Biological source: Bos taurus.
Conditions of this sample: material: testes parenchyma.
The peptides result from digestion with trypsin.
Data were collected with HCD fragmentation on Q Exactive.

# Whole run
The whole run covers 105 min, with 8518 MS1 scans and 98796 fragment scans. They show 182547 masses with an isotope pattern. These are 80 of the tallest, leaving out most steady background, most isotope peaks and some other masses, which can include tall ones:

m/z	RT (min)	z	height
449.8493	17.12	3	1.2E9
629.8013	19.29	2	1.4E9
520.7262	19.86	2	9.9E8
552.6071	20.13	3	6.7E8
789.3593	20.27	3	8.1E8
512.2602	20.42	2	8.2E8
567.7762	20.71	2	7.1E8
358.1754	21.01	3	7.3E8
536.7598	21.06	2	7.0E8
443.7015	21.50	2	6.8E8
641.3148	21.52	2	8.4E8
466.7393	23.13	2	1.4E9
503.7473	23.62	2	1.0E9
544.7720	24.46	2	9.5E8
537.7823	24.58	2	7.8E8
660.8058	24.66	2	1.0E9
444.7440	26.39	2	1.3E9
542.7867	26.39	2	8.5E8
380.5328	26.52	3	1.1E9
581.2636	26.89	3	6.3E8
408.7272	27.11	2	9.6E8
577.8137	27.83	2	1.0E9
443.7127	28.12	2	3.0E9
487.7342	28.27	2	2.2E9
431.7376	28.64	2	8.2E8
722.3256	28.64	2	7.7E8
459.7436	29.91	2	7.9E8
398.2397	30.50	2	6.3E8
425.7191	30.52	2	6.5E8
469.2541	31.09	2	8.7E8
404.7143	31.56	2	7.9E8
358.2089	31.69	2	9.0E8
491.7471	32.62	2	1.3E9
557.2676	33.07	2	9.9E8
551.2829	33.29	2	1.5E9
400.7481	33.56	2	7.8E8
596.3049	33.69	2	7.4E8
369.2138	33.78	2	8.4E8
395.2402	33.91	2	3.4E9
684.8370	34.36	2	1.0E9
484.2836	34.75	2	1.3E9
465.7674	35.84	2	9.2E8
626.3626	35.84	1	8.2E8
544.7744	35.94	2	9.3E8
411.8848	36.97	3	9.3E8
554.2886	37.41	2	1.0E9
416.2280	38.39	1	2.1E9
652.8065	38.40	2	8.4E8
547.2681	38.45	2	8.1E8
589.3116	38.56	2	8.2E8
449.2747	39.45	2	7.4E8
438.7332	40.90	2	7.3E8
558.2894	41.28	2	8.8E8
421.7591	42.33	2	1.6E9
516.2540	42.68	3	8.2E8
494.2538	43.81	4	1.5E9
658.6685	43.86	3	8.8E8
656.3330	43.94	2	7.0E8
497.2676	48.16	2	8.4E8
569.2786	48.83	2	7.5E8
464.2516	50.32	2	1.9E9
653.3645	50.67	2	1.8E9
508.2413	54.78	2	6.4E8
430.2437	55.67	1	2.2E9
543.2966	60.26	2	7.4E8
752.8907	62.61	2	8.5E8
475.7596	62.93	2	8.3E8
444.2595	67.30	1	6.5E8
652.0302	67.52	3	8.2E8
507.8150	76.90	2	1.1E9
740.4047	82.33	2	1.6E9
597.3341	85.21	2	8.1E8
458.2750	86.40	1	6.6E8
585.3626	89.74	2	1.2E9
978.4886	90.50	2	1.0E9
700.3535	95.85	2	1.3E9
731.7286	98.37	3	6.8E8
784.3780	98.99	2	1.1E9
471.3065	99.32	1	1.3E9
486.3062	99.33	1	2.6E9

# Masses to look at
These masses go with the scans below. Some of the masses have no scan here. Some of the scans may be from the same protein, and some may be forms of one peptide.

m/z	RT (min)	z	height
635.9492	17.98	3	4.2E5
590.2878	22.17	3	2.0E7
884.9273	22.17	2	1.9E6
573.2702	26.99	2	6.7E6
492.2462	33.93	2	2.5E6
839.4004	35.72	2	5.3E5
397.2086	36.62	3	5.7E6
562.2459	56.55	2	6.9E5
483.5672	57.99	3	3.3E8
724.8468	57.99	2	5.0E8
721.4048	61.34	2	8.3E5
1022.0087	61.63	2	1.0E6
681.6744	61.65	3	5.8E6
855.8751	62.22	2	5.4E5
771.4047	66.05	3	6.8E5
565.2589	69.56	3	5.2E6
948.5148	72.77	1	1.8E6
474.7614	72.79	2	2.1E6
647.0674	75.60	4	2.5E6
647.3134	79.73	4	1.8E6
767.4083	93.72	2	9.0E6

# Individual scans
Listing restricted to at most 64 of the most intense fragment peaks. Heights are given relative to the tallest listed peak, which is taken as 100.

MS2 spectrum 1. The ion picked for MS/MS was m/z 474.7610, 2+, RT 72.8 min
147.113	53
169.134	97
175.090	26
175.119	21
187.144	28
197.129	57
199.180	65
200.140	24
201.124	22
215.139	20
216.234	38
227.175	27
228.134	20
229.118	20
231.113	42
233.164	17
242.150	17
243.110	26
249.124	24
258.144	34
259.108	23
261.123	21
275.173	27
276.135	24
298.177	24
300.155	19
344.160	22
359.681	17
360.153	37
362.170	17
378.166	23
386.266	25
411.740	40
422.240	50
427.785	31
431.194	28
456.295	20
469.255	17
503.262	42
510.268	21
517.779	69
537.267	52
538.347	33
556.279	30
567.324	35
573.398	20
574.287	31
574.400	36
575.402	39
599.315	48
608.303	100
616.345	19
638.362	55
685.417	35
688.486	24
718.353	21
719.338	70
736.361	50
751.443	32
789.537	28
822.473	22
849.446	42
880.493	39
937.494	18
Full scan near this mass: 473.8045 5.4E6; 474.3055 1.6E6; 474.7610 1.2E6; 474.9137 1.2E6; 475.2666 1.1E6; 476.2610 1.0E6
Matched peaks:
608.303 y5
719.338 y6-NH3
147.113 y1
537.267 y4
422.240 y3
736.361 y6
849.446 y7
258.144 y2-NH3
275.173 y2
718.353 y6-H2O
359.681 y6-H2O^2+
Hits:
#1 VLQADFQK: 99%

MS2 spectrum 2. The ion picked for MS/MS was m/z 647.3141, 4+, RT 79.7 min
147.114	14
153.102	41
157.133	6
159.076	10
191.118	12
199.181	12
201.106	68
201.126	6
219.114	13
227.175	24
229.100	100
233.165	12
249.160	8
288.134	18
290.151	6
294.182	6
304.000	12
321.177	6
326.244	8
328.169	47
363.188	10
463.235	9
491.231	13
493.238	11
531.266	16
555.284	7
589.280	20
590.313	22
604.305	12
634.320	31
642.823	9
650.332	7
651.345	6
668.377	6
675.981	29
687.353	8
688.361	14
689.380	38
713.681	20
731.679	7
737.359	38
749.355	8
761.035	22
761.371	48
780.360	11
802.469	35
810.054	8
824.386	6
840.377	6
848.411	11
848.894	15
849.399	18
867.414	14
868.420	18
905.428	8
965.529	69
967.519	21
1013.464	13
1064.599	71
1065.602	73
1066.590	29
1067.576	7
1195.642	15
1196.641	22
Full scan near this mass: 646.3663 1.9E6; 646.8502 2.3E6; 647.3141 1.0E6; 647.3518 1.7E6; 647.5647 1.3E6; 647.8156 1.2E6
Matched peaks:
761.371 y19^3+ M+1
737.359 y18^3+
634.320 y5
675.981 y16^3+
761.035 y19^3+
713.681 y17^3+
288.134 b3-H2O
849.399 y13^2+ M+1
848.894 y13^2+
147.114 y1
1013.464 y16^2+
780.360 y12^2+
493.238 y8^2+
848.411 y7
159.076 b2
642.823 y10^2+
905.428 y14^2+
810.054 y20^3+
749.355 y6
290.151 int. FAA
840.377 y13-NH3^2+
294.182 y2
Hits:
#1 GTFAALSELHC[+57.0215]DK[+58.0055]LHVDPENFK: 70%
#2 something else: 30%

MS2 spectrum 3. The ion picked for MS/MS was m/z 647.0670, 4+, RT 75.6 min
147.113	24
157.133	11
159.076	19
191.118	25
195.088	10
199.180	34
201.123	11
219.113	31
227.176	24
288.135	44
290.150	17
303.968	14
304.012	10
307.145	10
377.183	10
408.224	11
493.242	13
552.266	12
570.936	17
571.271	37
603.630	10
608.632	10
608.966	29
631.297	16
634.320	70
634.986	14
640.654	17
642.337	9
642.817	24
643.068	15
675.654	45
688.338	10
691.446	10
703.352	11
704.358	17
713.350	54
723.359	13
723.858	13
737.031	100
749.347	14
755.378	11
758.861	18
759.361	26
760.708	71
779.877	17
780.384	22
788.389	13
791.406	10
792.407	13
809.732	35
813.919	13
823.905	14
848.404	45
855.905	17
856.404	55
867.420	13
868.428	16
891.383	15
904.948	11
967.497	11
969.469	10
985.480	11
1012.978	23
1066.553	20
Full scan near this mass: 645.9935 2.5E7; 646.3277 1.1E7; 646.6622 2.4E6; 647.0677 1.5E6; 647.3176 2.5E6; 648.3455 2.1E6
Matched peaks:
737.031 y18^3+
760.708 y19^3+
634.320 y5
713.350 y17^3+
675.654 y16^3+
288.135 b3-H2O
809.732 y20^3+
219.113 int. FA
759.361 b8-H2O
191.118 int. FA-CO
642.817 parent-NH3^4+
147.113 y1
1012.978 y16^2+
780.384 y12^2+ M+1
159.076 b2
290.150 int. FAA
779.877 y12^2+
643.068 parent-NH3^4+ M+1
749.347 y6
493.242 y8^2+
904.948 y14^2+
985.480 y8
408.224 y3
201.123 int. LS
377.183 b4
969.469 y15^2+
603.630 y14^3+
642.337 y10^2+
Hits:
#1 GTFAALSELHC[+57.0215]DK[+57.0215]LHVDPENFK: 70%
#2 something else: 30%

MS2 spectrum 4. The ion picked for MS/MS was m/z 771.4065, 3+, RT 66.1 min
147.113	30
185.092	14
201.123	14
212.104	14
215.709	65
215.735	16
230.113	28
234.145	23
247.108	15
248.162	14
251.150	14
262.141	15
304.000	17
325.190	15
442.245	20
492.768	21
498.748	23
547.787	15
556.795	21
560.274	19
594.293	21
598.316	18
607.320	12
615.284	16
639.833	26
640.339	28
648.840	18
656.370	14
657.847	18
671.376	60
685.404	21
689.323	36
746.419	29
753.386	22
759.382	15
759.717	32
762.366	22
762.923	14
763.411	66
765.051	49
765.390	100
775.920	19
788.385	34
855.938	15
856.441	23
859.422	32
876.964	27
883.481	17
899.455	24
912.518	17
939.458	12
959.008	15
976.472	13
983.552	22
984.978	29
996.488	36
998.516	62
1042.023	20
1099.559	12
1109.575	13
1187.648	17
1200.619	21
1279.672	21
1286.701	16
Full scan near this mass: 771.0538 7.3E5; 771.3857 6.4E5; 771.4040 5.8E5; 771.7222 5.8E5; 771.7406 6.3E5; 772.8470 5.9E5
Matched peaks:
765.390 parent-H2O^3+
998.516 y8
689.323 y5
788.385 y6
147.113 y1
746.419 b6
876.964 b15^2+
234.145 y2
492.768 b8^2+
1200.619 y10
556.795 b9^2+
442.245 b7^2+
560.274 y4
598.316 b10-H2O^2+
657.847 b11^2+
648.840 b11-H2O^2+
883.481 b7
547.787 b9-H2O^2+
762.923 b13^2+
607.320 b10^2+
1099.559 y9
Hits:
#1 IRLEAYHTQTTPLVEYYSK: 99%

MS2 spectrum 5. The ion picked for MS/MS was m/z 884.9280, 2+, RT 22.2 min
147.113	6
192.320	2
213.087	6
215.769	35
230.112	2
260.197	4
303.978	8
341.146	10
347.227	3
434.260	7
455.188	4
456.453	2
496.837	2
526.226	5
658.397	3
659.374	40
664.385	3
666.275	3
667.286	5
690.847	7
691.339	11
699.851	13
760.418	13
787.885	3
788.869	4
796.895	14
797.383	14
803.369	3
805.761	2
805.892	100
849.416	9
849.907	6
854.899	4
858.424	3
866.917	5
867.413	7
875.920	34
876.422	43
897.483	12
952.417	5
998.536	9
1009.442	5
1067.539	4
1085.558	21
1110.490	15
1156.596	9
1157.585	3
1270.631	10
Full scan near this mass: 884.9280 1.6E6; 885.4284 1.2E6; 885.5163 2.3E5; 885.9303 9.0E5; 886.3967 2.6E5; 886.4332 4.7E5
Matched peaks:
805.892 y15^2+
876.422 parent-NH3^2+
659.374 y6
875.920 parent-H2O^2+
1085.558 y10
1110.490 b11
797.383 y15-NH3^2+
796.895 y15-H2O^2+
699.851 y13^2+
760.418 y7
897.483 y8
691.339 y13-NH3^2+
341.146 int. PDQ
1270.631 y12
998.536 y9
1156.596 y11
849.416 y16^2+
434.260 y4
690.847 y13-H2O^2+
147.113 y1
213.087 int. PD
526.226 int. PDQNA
1009.442 b10
260.197 y2
455.188 int. PDQN
1067.539 y10-H2O
666.275 b7-H2O
347.227 y3
803.369 b16-NH3^2+
Hits:
#1 ASPDQNASTHTPQSSLK: 99%

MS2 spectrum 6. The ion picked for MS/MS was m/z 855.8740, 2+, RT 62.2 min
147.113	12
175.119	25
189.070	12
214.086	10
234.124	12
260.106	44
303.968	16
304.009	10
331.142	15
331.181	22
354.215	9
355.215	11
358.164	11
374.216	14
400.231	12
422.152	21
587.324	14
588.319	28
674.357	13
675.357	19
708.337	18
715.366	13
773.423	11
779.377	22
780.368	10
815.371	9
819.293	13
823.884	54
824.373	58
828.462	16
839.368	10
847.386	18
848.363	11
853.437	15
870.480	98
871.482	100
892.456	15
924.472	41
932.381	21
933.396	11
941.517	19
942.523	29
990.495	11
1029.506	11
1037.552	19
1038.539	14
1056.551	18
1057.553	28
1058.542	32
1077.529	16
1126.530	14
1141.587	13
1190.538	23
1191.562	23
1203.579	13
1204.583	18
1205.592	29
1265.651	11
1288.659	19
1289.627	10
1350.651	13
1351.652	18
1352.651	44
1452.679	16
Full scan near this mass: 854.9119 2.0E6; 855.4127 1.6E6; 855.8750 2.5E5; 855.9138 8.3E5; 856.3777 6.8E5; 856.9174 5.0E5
Matched peaks:
175.119 y1
779.377 y7
932.381 b7
708.337 y6
828.462 y8-CH4SO
892.456 y8
819.293 b6
1029.506 y9
Hits:
#1 N[+0.9840]FC[+57.0215]VC[+57.0215]HLATGDM[+15.9949]LR: 60%
#2 something else: 40%

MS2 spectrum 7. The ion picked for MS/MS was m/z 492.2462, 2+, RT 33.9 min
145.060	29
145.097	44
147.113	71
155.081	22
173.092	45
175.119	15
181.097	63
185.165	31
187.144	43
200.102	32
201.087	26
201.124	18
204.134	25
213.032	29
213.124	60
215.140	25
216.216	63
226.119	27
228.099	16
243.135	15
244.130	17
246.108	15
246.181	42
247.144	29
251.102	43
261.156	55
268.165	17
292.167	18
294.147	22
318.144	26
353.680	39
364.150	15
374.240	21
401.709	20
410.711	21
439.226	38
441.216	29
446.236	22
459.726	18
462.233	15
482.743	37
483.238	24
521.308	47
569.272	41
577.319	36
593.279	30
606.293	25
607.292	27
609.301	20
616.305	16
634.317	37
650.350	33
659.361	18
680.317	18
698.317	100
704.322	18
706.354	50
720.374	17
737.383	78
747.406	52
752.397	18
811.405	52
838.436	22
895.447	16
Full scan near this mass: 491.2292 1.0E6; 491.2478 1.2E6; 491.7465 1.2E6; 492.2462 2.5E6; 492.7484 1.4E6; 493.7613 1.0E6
Matched peaks:
698.317 y5
147.113 y1
747.406 y6-CH4SO
811.405 y6
173.092 b2
145.097 a2
569.272 y4
634.317 y5-CH4SO
441.216 y3
483.238 parent-H2O^2+
155.081 b2-H2O
294.147 y2
680.317 y5-H2O
268.165 b3-H2O
Hits:
#1 ATIEQFM[+15.9949]K: 95%

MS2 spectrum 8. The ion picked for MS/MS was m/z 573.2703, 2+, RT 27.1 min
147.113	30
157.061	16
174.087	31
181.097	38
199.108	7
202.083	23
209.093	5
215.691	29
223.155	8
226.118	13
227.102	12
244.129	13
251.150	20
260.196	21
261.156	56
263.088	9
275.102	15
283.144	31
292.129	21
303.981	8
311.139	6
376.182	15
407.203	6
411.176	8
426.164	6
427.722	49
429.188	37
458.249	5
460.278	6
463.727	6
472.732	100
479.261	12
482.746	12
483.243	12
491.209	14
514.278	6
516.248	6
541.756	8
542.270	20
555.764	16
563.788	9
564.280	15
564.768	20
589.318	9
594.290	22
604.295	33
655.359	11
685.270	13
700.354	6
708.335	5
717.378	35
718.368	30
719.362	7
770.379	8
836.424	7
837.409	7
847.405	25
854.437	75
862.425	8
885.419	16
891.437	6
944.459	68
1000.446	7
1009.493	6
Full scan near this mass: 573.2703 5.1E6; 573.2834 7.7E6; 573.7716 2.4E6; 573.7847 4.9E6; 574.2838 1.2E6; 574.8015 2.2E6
Matched peaks:
472.732 y8^2+
944.459 y8
174.087 a2
718.368 y6
147.113 y1
847.405 y7
202.083 b2
260.196 y2
685.270 int. PEEEAE
589.318 y5
516.248 y9^2+
460.278 y4
700.354 y6-H2O
463.727 y8-H2O^2+
Hits:
#1 NSPEEEAELK: 99%

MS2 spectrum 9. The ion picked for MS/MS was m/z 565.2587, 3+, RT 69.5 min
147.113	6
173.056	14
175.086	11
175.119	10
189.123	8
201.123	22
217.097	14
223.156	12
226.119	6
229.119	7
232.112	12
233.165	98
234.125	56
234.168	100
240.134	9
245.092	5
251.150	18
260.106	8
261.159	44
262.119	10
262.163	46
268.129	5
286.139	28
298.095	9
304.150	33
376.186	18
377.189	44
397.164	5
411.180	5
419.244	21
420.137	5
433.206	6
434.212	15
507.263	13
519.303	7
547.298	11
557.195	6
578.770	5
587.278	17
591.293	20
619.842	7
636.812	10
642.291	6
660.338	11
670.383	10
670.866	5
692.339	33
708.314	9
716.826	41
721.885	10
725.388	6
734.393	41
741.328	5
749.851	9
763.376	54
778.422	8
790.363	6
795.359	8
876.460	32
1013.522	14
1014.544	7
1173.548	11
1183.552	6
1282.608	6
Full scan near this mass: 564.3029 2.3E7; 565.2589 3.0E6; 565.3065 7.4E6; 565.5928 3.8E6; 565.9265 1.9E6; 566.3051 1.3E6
Matched peaks:
234.125 a2
763.376 y7
716.826 y12^2+
692.339 y6
876.460 y8
419.244 y3
591.293 y5
587.278 y10^2+
1013.522 y9
507.263 y9^2+
1173.548 y10
175.119 y1
262.119 b2
636.812 y11^2+
708.314 y12-NH3^2+
790.363 y13^2+
557.195 int. C[+57.0215]VC[+57.0215]H
420.137 int. C[+57.0215]VC[+57.0215]
578.770 y10-NH3^2+
245.092 b2-NH3
397.164 int. VC[+57.0215]H
411.180 int. C[+57.0215]HL
Hits:
#1 NFC[+57.0215]VC[+57.0215]HLATGDMLR: 99%

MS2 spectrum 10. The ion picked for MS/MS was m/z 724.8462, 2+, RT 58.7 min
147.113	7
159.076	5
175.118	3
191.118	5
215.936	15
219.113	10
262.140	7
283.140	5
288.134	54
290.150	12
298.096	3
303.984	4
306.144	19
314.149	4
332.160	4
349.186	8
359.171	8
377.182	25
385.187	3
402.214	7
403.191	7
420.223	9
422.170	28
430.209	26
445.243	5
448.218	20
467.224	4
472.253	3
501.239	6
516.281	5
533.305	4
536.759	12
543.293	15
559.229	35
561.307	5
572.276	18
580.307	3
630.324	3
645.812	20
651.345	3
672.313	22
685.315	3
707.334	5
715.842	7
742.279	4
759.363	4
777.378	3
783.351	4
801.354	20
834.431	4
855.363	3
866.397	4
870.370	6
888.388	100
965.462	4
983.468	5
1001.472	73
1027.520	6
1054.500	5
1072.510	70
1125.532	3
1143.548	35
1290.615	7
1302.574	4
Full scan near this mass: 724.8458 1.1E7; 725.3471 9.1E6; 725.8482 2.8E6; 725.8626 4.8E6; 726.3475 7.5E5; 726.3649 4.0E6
Matched peaks:
888.388 y7
1001.472 y8
1072.510 y9
288.134 b3-H2O
1143.548 y10
559.229 y4
422.170 y3
430.209 b5-H2O
377.182 b4
672.313 y5
448.218 b5
801.354 y6
645.812 y11^2+
306.144 b3
572.276 y10^2+
543.293 b6-H2O
290.150 int. FAA
536.759 y9^2+
219.113 int. FA
420.223 a5
349.186 a4
359.171 b4-H2O
262.140 y2
715.842 parent-H2O^2+
147.113 y1
1290.615 y11
1027.520 b10
501.239 y8^2+
870.370 y7-H2O
1054.500 y9-H2O
561.307 b6
983.468 y8-H2O
159.076 b2
191.118 int. FA-CO
467.224 int. SELH
783.351 y6-H2O
1302.574 b12
533.305 a6
759.363 b8-H2O
298.096 int. HC[+57.0215]
1125.532 y10-H2O
777.378 b8
630.324 b7-H2O
Hits:
#1 GTFAALSELHC[+57.0215]DK: 99%

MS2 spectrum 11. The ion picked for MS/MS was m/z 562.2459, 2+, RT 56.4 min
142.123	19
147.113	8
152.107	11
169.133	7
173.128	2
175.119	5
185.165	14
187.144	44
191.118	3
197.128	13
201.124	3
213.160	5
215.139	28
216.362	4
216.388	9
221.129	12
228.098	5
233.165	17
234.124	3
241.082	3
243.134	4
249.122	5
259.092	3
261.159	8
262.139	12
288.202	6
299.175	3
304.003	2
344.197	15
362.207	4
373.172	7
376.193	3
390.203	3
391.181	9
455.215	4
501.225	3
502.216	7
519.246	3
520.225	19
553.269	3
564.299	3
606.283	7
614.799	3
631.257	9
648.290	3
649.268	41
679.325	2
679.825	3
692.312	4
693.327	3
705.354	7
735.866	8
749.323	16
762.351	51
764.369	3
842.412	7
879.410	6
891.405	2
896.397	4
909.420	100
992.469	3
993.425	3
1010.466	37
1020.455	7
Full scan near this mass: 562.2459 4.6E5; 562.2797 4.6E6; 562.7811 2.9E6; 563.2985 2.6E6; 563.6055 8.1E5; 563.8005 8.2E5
Matched peaks:
749.323 y6
288.202 y2
228.098 b2
175.119 y1
692.312 y5
896.397 y7
993.425 y8-NH3
Hits:
#1 [+42.0106]-ANFGC[+57.0215]EDLR: 90%
Likely interfering peptide: LTFLEEEDK (2+, m/z 562.28): y1 147.113, b2 215.139, y2 262.139, b3 362.207, y3 391.181, y4 520.225, y5 649.268, y6 762.351, y7 909.420, y8 1010.466

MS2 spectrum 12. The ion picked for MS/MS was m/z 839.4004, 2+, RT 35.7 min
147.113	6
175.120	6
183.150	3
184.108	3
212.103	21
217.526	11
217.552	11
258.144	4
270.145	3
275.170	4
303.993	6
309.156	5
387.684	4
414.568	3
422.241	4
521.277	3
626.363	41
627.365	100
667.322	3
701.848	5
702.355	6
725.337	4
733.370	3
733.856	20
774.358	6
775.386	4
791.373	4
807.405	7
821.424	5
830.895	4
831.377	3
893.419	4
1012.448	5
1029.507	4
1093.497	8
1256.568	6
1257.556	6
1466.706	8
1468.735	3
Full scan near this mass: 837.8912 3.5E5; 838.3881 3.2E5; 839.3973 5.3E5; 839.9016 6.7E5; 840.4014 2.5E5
Matched peaks:
212.103 b2
733.856 y12^2+
1093.497 y9
1466.706 y12
807.405 parent-CH4SO^2+
1256.568 y10
147.113 y1
702.355 y12-CH4SO^2+ M+1
701.848 y12-CH4SO^2+
309.156 b3
258.144 y2-NH3
830.895 parent-NH3^2+
725.337 y12-NH3^2+
275.170 y2
422.241 b4
521.277 y4
184.108 a2
Hits:
#1 PNPLYNQNTDM[+15.9949]VQK: 99%

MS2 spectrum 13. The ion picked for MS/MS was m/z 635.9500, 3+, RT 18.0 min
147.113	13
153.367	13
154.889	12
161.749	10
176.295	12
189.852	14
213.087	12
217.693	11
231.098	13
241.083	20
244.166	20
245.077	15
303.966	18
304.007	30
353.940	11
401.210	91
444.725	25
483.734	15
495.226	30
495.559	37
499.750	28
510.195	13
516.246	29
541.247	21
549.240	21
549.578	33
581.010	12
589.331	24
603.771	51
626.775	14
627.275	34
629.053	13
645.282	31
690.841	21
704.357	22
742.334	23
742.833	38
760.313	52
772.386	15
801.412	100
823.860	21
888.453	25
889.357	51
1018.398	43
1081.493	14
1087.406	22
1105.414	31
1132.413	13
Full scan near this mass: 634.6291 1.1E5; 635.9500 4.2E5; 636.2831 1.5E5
Matched peaks:
801.412 y8
401.210 y8^2+
760.313 b6
889.357 b7
1018.398 b8
627.275 b5-H2O
645.282 b5
516.246 b4
888.453 y9
444.725 y9^2+
589.331 y6
1087.406 b9-H2O
704.357 y7
245.077 int. ED
147.113 y1
231.098 int. TE
213.087 int. PD
Hits:
#1 RTEEEDEESPDAQTAAK: 99%

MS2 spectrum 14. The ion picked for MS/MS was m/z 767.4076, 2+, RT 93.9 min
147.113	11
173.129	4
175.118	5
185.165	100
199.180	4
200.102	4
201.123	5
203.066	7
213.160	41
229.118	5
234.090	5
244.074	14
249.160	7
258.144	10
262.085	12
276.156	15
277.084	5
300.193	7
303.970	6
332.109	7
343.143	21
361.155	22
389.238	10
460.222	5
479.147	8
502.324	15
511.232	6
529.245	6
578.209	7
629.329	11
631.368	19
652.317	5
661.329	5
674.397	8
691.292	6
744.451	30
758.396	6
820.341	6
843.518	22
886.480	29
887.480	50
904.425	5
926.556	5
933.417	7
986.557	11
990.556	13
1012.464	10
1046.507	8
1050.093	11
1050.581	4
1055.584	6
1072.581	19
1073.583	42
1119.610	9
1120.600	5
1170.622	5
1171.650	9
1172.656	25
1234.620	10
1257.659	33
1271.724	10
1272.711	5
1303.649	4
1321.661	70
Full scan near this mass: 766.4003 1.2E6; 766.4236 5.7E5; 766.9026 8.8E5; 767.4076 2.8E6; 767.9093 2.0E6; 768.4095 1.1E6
Matched peaks:
185.165 a2
1321.661 y11
213.160 b2
1257.659 y11-CH4SO
744.451 y6
843.518 y7
631.368 y5
276.156 y2
502.324 y4
990.556 y8
147.113 y1
629.329 y11-CH4SO^2+
1234.620 y10
389.238 y3
258.144 y2-H2O
1119.610 y9
479.147 int. SDEM[+15.9949]
203.066 int. SD
332.109 int. SDE
300.193 b3
758.396 parent-H2O^2+
691.292 b6
661.329 y11^2+
926.556 y8-CH4SO
1170.622 y10-CH4SO
277.084 int. EM[+15.9949]
1303.649 y11-H2O
Hits:
#1 LVSDEM[+15.9949]VLELIEK: 99%
Likely interfering peptide: C[+57.0215]TVVSVPDSLLWR (2+, m/z 766.40): y1 175.118, b2 262.085, b3 361.155, b4 460.222, y5 674.397, y7 886.480, y9 1072.581, y10 1171.650

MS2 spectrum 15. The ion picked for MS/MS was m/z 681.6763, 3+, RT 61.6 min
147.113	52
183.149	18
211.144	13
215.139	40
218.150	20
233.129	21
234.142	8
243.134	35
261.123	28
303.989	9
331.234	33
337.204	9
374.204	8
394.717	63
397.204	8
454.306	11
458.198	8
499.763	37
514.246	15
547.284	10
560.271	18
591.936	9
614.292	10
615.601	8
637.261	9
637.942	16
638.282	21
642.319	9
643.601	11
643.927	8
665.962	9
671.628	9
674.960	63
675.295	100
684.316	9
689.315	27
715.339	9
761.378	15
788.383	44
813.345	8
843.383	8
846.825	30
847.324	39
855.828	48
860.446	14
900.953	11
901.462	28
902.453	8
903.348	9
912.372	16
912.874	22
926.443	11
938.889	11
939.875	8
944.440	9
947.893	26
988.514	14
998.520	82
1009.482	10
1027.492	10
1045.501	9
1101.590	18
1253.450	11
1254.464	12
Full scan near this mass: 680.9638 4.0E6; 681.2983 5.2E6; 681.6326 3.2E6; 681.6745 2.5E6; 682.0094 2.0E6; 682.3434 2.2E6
Compared with scan 4, this peptide measures about 269.19 Da lighter. Recurring here: that scan's y1, y2, y4, y5, y6 and y8. Shifted by that mass: scan 4's b7 to 614.292 (b5 here).
Matched peaks:
998.520 y8
147.113 y1
788.383 y6
215.139 a2
499.763 y8^2+
243.134 b2
901.462 y7
689.315 y5
560.271 y4
514.246 b9-H2O^2+
926.443 b8-H2O
900.953 y15^2+
1027.492 b9-H2O
614.292 b5
944.440 b8
715.339 b6
1045.501 b9
234.142 y2
397.204 y3
Hits:
#1 LEAYHTQTTPLVEYYSK: 99%

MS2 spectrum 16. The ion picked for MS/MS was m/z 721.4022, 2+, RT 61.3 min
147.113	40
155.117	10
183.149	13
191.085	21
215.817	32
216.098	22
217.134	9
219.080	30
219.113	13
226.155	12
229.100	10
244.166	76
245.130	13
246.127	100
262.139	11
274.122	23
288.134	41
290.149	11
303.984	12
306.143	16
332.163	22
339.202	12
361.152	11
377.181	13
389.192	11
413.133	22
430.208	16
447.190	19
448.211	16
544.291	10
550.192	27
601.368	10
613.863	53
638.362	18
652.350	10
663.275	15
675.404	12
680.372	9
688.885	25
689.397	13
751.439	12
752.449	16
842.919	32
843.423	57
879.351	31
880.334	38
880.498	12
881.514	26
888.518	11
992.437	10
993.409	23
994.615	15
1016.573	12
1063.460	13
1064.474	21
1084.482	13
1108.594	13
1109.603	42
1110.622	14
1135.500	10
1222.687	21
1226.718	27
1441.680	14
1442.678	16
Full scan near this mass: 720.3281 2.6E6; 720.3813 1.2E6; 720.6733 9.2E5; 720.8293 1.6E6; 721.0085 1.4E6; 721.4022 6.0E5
Matched peaks:
613.863 y11^2+
147.113 y1
1226.718 y11
216.098 b2
1016.573 y9
675.404 y6
888.518 y8
Hits:
#1 SQPLQNVSTVLQK: 45%
#2 something else: 55%

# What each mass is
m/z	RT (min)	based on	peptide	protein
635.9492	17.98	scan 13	RTEEEDEESPDAQTAAK	RGS10
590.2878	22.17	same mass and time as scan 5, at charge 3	ASPDQNASTHTPQSSLK	CLINT1
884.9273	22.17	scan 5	ASPDQNASTHTPQSSLK	CLINT1
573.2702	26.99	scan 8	NSPEEEAELK	BAG1
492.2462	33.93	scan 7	ATIEQFM[+15.9949]K	BAG1
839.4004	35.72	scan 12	PNPLYNQNTDM[+15.9949]VQK	CLINT1
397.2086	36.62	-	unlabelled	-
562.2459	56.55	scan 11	[+42.0106]-ANFGC[+57.0215]EDLR	GGCT
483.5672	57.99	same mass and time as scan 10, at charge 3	GTFAALSELHC[+57.0215]DK	HBB (or a close relative)
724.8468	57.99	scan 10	GTFAALSELHC[+57.0215]DK	HBB (or a close relative)
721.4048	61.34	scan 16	SQPLQNVSTVLQK (only a guess)	CLINT1, if the peptide is right
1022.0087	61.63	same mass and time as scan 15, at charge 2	LEAYHTQTTPLVEYYSK	AK2
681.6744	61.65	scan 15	LEAYHTQTTPLVEYYSK	AK2
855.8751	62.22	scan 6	N[+0.9840]FC[+57.0215]VC[+57.0215]HLATGDM[+15.9949]LR (uncertain)	AK2, if the peptide is right
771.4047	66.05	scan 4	IRLEAYHTQTTPLVEYYSK	AK2
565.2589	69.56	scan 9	NFC[+57.0215]VC[+57.0215]HLATGDMLR	AK2
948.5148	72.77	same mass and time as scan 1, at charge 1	VLQADFQK	HBB (or a close relative)
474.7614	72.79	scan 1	VLQADFQK	HBB (or a close relative)
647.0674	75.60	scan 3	GTFAALSELHC[+57.0215]DK[+57.0215]LHVDPENFK (uncertain)	HBB (or a close relative), if the peptide is right
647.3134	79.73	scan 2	GTFAALSELHC[+57.0215]DK[+58.0055]LHVDPENFK (uncertain)	HBB (or a close relative), if the peptide is right
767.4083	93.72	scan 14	LVSDEM[+15.9949]VLELIEK	AK2

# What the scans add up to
- Scans 1 and 10: 2 peptides of Hemoglobin subunit beta (HBB, P02070). These scans cover residues 82-94 and 124-131 of its 145 residues. Scans 2 and 3 may belong here too.
- Scans 4, 9, 14 and 15: 4 peptides of Adenylate kinase 2, mitochondrial (AK2, P08166). These scans cover residues 40-53, 75-87 and 187-205 of its 241 residues. Scan 6 may belong here too.
- Scans 5 and 12: 2 peptides of Clathrin interactor 1 (CLINT1, A7Z035). These scans cover residues 298-314 and 472-485 of its 643 residues. Scan 16 may belong here too.
- Scans 7 and 8: 2 peptides of BAG family molecular chaperone regulator 1 (BAG1, A0AAA9S5M1). These scans cover residues 203-212 and 261-268 of its 326 residues.